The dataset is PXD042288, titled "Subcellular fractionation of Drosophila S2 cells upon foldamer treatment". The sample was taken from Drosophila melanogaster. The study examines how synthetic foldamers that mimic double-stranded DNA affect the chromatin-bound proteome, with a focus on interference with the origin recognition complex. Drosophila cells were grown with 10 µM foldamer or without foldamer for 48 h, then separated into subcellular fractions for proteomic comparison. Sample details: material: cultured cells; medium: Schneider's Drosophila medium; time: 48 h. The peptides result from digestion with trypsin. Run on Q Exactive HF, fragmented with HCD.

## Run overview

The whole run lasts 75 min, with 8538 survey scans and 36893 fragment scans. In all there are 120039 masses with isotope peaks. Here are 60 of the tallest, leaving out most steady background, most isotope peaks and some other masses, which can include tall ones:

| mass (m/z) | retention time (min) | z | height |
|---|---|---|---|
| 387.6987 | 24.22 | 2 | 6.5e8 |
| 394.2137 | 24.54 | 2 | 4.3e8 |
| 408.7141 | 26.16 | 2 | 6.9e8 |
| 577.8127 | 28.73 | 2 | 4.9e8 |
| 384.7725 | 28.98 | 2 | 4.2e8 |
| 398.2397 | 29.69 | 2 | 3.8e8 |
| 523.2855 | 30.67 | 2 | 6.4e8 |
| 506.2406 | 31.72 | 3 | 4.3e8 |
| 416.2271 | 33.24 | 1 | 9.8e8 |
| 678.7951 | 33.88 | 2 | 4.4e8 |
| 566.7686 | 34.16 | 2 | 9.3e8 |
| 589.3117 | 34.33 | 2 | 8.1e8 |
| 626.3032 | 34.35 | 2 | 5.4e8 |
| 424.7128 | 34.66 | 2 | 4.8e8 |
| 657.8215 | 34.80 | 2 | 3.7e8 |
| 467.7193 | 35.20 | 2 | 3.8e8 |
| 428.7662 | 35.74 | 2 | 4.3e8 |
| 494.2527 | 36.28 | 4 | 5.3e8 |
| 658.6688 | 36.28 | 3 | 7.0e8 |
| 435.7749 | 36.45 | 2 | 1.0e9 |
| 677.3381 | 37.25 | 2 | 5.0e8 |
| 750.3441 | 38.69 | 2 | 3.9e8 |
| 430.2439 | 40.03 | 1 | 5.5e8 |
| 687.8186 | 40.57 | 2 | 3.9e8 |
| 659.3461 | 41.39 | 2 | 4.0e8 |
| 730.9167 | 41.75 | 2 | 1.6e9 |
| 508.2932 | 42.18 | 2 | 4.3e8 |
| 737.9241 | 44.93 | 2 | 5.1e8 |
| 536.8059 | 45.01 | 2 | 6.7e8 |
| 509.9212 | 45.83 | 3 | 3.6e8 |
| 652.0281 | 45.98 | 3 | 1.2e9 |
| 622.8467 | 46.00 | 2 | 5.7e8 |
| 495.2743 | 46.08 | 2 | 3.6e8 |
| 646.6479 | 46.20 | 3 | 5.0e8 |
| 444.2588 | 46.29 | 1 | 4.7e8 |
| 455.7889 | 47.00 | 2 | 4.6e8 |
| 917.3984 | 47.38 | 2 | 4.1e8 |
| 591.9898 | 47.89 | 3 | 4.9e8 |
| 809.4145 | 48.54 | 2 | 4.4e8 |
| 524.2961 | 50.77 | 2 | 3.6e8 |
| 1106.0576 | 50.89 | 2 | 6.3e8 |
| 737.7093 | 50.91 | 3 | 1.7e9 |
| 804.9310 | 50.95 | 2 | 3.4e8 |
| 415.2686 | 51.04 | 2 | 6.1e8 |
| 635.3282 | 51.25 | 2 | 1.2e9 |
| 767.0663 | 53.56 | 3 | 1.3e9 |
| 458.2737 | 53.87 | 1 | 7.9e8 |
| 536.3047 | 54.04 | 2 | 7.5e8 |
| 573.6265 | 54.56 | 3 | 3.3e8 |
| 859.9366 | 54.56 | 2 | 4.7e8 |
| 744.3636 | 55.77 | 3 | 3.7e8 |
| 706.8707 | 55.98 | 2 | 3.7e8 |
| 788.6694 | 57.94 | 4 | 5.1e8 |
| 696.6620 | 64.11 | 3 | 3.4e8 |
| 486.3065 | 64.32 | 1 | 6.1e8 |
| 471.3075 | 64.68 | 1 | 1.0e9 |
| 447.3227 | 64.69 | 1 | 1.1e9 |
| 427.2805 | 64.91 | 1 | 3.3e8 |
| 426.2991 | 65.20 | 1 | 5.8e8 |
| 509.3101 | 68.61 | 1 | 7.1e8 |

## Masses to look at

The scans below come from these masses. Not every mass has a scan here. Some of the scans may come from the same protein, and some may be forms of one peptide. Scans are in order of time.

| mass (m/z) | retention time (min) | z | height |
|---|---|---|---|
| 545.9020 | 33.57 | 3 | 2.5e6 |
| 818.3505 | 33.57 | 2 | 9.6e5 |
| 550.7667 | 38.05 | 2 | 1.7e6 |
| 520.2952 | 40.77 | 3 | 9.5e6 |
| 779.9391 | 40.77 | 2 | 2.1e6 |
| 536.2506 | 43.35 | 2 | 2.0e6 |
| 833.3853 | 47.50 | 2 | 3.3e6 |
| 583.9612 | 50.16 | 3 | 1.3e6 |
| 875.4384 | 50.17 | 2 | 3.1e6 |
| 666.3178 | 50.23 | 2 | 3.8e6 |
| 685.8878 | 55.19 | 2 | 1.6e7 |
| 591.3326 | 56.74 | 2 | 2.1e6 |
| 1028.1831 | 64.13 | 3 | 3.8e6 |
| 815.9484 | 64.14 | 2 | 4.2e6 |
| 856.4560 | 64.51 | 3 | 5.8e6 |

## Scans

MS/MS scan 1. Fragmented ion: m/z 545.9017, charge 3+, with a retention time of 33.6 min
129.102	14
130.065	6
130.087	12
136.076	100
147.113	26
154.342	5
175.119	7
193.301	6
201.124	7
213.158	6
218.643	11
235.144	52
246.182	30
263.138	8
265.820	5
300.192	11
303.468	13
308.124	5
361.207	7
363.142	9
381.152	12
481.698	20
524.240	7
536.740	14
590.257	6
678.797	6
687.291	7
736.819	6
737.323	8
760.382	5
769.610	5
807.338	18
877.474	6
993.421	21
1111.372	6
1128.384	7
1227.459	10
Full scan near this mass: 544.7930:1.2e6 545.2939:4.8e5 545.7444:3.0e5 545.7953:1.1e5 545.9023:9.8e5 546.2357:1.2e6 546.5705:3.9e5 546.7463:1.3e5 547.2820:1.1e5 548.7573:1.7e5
Top candidate: YVENHWTDDDDVK 99%
Ion assignments: 136.076 immonium Y | 235.144 a2 | 246.182 y2 | 147.113 y1 | 993.421 y8 | 807.338 y7 | 129.102 y1-H2O | 130.087 y1-NH3 | 381.152 internal ENH | 363.142 internal ENH-H2O | 737.323 y12^2+ iso1 | 263.138 b2 | 361.207 y3 | 687.291 y11^2+ | 736.819 y12^2+

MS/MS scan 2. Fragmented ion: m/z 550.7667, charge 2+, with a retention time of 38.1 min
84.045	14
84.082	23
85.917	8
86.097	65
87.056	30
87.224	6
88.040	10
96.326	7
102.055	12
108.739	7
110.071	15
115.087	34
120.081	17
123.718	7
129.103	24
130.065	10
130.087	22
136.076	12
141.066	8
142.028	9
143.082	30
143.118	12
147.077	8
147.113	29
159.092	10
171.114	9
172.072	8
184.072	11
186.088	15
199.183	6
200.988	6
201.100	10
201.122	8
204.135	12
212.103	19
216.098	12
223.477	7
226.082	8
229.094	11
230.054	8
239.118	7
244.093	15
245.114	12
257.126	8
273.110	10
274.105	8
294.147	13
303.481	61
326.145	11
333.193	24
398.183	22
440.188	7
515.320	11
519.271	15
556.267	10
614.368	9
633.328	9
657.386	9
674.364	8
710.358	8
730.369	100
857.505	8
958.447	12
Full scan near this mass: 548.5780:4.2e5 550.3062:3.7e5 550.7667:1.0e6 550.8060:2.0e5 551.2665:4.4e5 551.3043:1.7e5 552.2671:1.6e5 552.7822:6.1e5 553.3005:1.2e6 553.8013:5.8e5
Top candidate: AANNPNWWK 99%
Ion assignments: 730.369 y5 | 115.087 a2 | 143.082 b2 | 87.056 immonium N | 147.113 y1 | 333.193 y2 | 129.103 y1-H2O | 84.082 immonium K-NH3 | 130.087 y1-NH3 | 398.183 internal PNW | 519.271 y3 | 958.447 y7 | 326.145 internal NNP | 159.092 immonium W | 257.126 b3 | 440.188 internal NNPN | 239.118 b3-H2O

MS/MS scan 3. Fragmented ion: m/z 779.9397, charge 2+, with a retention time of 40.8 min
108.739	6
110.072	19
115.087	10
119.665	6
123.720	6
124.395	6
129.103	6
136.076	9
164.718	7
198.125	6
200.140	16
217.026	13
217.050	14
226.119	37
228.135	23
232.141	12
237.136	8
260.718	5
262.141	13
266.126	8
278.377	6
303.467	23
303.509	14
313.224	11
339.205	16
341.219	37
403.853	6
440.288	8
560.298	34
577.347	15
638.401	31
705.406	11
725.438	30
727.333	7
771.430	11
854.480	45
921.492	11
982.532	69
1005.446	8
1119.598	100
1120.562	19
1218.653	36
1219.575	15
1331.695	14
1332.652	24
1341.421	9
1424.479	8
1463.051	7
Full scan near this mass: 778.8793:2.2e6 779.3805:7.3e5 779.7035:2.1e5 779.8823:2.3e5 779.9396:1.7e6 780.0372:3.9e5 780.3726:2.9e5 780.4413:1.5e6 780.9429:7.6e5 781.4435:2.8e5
Top candidate: NLLVHQESPPLVGR 99%
Ion assignments: 1119.598 y10 | 982.532 y9 | 854.480 y8 | 341.219 b3 | 1218.653 y11 | 560.298 y10^2+ | 638.401 y6 | 725.438 y7 | 228.135 b2 | 110.072 immonium H | 200.140 a2 | 577.347 b5 | 232.141 y2 | 705.406 b6 | 313.224 a3 | 771.430 p-NH3^2+ | 237.136 internal VH | 440.288 b4 | 266.126 internal HQ

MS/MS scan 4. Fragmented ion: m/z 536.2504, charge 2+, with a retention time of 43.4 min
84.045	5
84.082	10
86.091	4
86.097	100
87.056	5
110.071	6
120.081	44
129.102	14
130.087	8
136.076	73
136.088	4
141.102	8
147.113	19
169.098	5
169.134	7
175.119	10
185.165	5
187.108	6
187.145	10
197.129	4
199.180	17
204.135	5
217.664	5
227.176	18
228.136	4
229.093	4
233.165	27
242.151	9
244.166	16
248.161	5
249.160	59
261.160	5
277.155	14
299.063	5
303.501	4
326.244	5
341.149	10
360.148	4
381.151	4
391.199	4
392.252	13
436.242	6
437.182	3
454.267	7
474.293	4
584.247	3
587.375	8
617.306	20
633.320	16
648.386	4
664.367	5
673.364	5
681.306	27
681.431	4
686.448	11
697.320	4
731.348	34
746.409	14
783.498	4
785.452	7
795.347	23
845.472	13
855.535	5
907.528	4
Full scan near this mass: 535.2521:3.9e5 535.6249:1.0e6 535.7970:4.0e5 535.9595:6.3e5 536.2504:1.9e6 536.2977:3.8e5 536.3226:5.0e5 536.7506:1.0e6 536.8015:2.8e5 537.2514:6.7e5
Top candidate: YINPFM(ox)DR 99%
Ion assignments: 86.097 immonium L/I | 136.076 immonium Y | 249.160 a2 | 120.081 immonium F | 731.348 y6-CH4SO | 681.306 y5 | 795.347 y6 | 617.306 b5-H2O | 277.155 b2 | 175.119 y1 | 87.056 immonium N | 391.199 b3 | 228.136 internal IN | 437.182 y3 | 584.247 y4
Likely also present: LLVIGESGVGK/2 at m/z 536.32, with 147.113 y1 | 204.135 y2 | 227.176 b2 | 326.244 b3 | 633.320 y7 | 746.409 y8 | 845.472 y9

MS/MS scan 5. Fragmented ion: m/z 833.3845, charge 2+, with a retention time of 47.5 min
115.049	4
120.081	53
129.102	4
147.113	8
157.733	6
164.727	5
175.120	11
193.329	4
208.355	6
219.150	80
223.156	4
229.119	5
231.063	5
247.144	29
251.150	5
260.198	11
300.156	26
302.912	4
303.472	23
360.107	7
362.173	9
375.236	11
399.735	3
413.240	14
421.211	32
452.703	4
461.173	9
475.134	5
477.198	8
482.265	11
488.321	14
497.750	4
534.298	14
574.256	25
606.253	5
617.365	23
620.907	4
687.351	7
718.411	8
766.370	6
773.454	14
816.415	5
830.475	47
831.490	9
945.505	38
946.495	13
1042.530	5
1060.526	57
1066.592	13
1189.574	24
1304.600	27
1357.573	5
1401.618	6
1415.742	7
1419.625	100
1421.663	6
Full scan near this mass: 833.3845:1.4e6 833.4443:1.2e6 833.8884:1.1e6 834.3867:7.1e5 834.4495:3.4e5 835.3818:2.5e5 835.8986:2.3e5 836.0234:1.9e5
Top candidate: FVDDEDDGGVELTVR 99%
Ion assignments: 1419.625 y13 | 219.150 a2 | 1060.526 y10 | 120.081 immonium F | 830.475 y8 | 945.505 y9 | 247.144 b2 | 1304.600 y12 | 1189.574 y11 | 617.365 y5 | 488.321 y4 | 773.454 y7 | 375.236 y3 | 175.120 y1 | 362.173 b3 | 477.198 b4 | 360.107 internal DDE | 1401.618 y13-H2O | 229.119 internal VE | 1042.530 y10-H2O | 231.063 internal DD | 475.134 internal DDED | 115.049 internal GG

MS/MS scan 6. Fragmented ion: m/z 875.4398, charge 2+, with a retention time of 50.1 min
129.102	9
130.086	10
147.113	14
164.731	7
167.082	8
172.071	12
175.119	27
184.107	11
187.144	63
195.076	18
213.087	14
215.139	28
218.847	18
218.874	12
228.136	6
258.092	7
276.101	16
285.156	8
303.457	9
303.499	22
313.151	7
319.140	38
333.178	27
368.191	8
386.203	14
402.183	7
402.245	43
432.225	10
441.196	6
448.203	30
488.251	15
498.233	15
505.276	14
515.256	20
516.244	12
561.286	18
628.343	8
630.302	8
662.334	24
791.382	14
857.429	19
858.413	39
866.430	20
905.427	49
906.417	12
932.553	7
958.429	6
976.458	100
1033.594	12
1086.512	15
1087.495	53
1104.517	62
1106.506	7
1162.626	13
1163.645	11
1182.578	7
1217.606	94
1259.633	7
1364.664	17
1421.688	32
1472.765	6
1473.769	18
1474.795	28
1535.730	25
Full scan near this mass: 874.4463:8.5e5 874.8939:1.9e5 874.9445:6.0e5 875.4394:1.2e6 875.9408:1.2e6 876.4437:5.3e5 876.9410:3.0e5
Top candidate: TLNGFLQANETIDGEK 99%
Ion assignments: 976.458 y9 | 1217.606 y11 | 187.144 a2 | 1104.517 y10 | 1087.495 y10-NH3 | 905.427 y8 | 319.140 internal NGF | 1421.688 y13 | 448.203 y4 | 215.139 b2 | 333.178 y3 | 1535.730 y14 | 662.334 y6 | 515.256 b5-H2O | 866.430 p-H2O^2+ | 561.286 y5 | 1364.664 y12 | 1086.512 y10-H2O | 147.113 y1 | 386.203 b4 | 791.382 y7 | 516.244 b5-NH3 | 172.071 internal NG | 130.086 y1-NH3 | 432.225 internal LNGF | 129.102 y1-H2O | 368.191 b4-H2O | 628.343 b6-H2O | 285.156 internal LNG | 228.136 internal LN

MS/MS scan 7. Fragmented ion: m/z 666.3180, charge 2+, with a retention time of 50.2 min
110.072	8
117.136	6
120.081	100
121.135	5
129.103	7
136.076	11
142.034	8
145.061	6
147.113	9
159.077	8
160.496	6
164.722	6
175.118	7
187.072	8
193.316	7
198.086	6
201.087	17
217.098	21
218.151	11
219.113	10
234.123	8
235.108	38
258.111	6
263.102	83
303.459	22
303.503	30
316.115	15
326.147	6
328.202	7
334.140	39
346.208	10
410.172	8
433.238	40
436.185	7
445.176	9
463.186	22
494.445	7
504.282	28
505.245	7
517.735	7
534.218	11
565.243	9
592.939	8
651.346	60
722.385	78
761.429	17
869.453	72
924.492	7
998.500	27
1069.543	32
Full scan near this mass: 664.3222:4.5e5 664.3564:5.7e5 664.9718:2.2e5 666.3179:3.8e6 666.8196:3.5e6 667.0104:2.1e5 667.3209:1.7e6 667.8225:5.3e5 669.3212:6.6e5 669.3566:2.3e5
Top candidate: FDAEFAFASQAK 99%
Ion assignments: 120.081 immonium F | 263.102 b2 | 722.385 y7 | 869.453 y8 | 651.346 y6 | 433.238 y4 | 334.140 b3 | 235.108 a2 | 1069.543 y10 | 504.282 y5 | 998.500 y9 | 463.186 b4 | 201.087 internal AE | 316.115 internal DAE | 218.151 y2 | 219.113 internal FA | 346.208 y3 | 147.113 y1 | 445.176 b4-H2O | 159.077 internal AS | 187.072 internal DA | 129.103 y1-H2O

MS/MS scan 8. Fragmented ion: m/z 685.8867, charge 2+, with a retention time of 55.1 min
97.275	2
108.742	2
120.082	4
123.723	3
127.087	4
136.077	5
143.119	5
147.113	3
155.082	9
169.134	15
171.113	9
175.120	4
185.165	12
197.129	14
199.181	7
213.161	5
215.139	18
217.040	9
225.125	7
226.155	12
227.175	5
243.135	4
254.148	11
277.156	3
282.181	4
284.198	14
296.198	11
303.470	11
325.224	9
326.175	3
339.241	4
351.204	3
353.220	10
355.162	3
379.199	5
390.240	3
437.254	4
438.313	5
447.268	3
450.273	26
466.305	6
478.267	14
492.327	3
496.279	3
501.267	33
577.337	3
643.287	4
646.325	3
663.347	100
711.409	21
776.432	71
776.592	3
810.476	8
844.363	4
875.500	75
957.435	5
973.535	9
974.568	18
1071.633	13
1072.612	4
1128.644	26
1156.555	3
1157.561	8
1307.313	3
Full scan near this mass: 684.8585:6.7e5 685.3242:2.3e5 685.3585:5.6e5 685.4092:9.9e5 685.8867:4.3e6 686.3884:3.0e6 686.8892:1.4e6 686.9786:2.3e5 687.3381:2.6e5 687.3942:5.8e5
Top candidate: ELGPVVIPEVYR 99%
Ion assignments: 663.347 y5 | 875.500 y7 | 776.432 y6 | 1128.644 y10 | 974.568 y8 | 215.139 a2 | 169.134 internal PV-CO | 197.129 internal PV | 478.267 b5-H2O | 1071.633 y9 | 185.165 internal VI-CO | 296.198 internal PVV | 353.220 internal GPVV | 155.082 internal GP | 171.113 internal LG | 225.125 b2-H2O | 143.119 internal LG-CO | 213.161 internal VI | 136.077 immonium Y | 379.199 b4-H2O | 127.087 internal GP-CO | 437.254 y3 | 175.120 y1 | 243.135 b2 | 646.325 y5-NH3 | 577.337 b6-H2O | 496.279 b5 | 326.175 internal PEV

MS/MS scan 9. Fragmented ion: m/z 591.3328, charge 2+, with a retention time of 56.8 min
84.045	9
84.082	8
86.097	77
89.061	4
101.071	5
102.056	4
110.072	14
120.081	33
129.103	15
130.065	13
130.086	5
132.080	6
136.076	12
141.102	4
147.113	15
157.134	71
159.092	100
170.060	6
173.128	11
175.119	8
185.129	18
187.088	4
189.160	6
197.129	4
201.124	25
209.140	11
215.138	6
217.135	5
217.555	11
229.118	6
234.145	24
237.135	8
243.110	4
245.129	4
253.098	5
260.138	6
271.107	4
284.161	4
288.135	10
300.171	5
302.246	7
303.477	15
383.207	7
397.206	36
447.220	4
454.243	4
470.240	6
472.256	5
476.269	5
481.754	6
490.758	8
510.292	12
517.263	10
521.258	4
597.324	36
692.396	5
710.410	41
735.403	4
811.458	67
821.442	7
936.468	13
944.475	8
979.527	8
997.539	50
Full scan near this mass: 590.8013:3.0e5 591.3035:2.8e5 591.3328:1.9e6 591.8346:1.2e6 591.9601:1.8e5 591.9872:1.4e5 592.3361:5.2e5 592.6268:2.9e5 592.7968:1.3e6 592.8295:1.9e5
Top candidate: ALWTLSIYSK 99%
Ion assignments: 159.092 immonium W | 86.097 immonium L/I | 157.134 a2 | 811.458 y7 | 997.539 y8 | 710.410 y6 | 597.324 y5 | 397.206 y3 | 201.124 internal LS | 234.145 y2 | 185.129 b2 | 147.113 y1 | 129.103 y1-H2O | 510.292 y4 | 136.076 immonium Y | 173.128 internal LS-CO | 288.135 internal WT | 490.758 y8-NH3^2+ | 84.082 immonium K-NH3 | 979.527 y8-H2O | 215.138 internal TL | 260.138 internal WT-CO | 472.256 b4 | 130.086 y1-NH3 | 300.171 internal LW | 692.396 y6-H2O | 454.243 b4-H2O | 197.129 internal TL-H2O

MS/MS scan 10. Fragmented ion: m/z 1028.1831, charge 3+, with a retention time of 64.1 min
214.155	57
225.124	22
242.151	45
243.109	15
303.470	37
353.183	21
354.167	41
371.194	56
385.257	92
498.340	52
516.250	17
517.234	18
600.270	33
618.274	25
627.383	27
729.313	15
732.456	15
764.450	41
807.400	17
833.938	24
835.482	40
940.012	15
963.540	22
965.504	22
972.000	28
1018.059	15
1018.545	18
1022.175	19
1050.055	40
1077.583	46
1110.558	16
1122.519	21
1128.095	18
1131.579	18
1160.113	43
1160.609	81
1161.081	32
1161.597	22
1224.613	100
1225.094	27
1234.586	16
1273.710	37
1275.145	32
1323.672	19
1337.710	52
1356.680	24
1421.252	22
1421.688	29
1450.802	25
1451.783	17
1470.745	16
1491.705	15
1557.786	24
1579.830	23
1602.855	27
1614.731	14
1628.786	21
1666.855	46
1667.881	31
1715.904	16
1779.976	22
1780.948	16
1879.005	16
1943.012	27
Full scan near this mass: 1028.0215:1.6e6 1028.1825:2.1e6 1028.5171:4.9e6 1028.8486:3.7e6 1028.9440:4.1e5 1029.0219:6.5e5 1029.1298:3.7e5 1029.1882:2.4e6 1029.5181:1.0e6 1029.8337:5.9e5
Top candidate: QLEYTEGYGVYLSEIIM(ox)NQAHELPLR 99%
Ion assignments: 1224.613 y10 | 385.257 y3 | 1160.609 y20^2+ iso1 | 214.155 a2 | 371.194 b3 | 498.340 y4 | 1337.710 y11 | 1666.855 y14 | 1077.583 y9 | 242.151 b2 | 1160.113 y20^2+ | 354.167 b3-NH3 | 764.450 y6 | 1050.055 y18^2+ | 835.482 y7 | 1273.710 y11-CH4SO | 1275.145 y22^2+ | 972.000 y16^2+ | 627.383 y5 | 1602.855 y14-CH4SO | 1943.012 y16 | 618.274 b5-NH3 | 1450.802 y12 | 833.938 y14^2+ | 1356.680 y23^2+ | 1579.830 y13 | 963.540 y8 | 225.124 b2-NH3 | 1122.519 b10-H2O | 353.183 b3-H2O | 1022.175 p-H2O^3+ | 517.234 b4-NH3 | 1131.579 y19^2+ | 1128.095 y20-CH4SO^2+ | 516.250 b4-H2O | 1879.005 y16-CH4SO | 243.109 internal NQ | 940.012 y16-CH4SO^2+ | 1018.059 y18-CH4SO^2+ | 1614.731 b14-H2O

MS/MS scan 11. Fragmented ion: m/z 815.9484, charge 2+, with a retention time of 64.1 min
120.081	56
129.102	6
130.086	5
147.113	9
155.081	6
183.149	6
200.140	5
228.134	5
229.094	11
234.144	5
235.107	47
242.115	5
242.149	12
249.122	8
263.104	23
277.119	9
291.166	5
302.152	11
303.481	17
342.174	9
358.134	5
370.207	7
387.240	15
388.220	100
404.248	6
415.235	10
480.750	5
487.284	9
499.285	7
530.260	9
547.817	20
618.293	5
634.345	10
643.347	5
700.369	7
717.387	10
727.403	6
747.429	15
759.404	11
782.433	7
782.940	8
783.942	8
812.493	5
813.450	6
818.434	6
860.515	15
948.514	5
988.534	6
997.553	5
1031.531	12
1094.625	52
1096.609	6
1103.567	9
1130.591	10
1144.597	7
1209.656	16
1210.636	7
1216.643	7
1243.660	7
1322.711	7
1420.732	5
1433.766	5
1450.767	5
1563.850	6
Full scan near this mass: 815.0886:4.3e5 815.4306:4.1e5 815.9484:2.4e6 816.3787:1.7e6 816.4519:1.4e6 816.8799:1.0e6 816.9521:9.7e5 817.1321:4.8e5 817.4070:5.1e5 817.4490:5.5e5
Top candidate: LPGFLDGIM(ox)ALVPGSK 99%
Ion assignments: 388.220 y4 | 120.081 immonium F | 387.240 a4 | 1031.531 b10 | 302.152 internal PGF | 759.404 y15^2+ | 415.235 b4 | 530.260 internal PGFLD | 147.113 y1 | 487.284 y5 | 1103.567 y11 | 783.942 p-CH4SO^2+ | 1144.597 b11 | 1216.643 y12 | 1243.660 b12 | 370.207 y4-H2O | 1322.711 b13-H2O | 700.369 b7 | 818.434 y8 | 727.403 y15-CH4SO^2+ | 155.081 internal PG | 183.149 a2 | 988.534 y10 | 129.102 y1-H2O | 813.450 b8 | 234.144 y2 | 130.086 y1-NH3 | 643.347 b6 | 1420.732 y14 | 291.166 y3 | 242.115 internal PGS

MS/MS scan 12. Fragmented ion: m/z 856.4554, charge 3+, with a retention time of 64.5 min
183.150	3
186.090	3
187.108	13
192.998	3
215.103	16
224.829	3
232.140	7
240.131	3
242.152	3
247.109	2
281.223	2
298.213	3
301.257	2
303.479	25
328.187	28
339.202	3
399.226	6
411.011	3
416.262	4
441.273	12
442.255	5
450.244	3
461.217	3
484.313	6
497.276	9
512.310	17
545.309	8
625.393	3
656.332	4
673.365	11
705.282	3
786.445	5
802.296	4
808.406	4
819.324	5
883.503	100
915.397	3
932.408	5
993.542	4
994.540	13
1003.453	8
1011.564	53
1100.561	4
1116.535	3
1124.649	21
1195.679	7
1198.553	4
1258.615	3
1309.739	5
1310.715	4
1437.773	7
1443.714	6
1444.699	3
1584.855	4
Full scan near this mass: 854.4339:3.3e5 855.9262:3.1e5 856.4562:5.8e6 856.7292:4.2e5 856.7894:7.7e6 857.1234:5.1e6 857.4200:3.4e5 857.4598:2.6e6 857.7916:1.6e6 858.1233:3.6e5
Top candidate: DVLLAINDEFGANAIQPLQEALGR 99%
Ion assignments: 883.503 y8 | 1011.564 y9 | 328.187 b3 | 1124.649 y10 | 512.310 b5 | 215.103 b2 | 994.540 y9-NH3 | 187.108 a2 | 441.273 b4 | 673.365 y6 | 497.276 y9-H2O^2+ | 545.309 y5 | 1437.773 y14 | 1195.679 y11 | 232.140 y2 | 1443.714 b14 | 484.313 a5 | 1309.739 y12 | 786.445 y7 | 442.255 y8^2+ | 993.542 y9-H2O | 1584.855 y15 | 416.262 y4 | 656.332 y6-NH3 | 625.393 b6 | 339.202 internal IQP | 242.152 internal IQ | 186.090 internal AN | 298.213 internal LLA

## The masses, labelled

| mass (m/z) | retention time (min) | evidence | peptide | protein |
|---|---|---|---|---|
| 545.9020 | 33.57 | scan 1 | YVENHWTDDDDVK | Ipo9 |
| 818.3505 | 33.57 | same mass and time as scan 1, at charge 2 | YVENHWTDDDDVK | Ipo9 |
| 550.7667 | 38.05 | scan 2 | AANNPNWWK | Ipo9 |
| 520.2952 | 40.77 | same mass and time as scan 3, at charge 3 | NLLVHQESPPLVGR | Ipo9 |
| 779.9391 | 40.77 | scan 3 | NLLVHQESPPLVGR | Ipo9 |
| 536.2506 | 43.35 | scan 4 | YINPFM(ox)DR | Ipo9 |
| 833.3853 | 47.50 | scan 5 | FVDDEDDGGVELTVR | Ipo9 |
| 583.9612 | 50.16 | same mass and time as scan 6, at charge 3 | TLNGFLQANETIDGEK | Ipo9 |
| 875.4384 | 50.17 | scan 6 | TLNGFLQANETIDGEK | Ipo9 |
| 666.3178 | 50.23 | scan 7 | FDAEFAFASQAK | Ipo9 |
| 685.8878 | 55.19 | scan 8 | ELGPVVIPEVYR | Ipo9 |
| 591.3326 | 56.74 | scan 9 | ALWTLSIYSK | Ipo9 |
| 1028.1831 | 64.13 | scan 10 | QLEYTEGYGVYLSEIIM(ox)NQAHELPLR | Ipo9 |
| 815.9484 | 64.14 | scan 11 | LPGFLDGIM(ox)ALVPGSK | Ipo9 |
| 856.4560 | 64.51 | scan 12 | DVLLAINDEFGANAIQPLQEALGR | Ipo9 |

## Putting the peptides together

- Scans 1, 2, 3, 4, 5, 6, 7, 8, 9, 10, 11 and 12: 12 peptides of Importin-9 (Ipo9, Q9VGP4). These scans cover residues 41-66, 76-88, 176-187, 273-280, 379-393, 398-421, 431-439, 473-496, 531-546, 554-569 and 586-597 of its 1018 residues.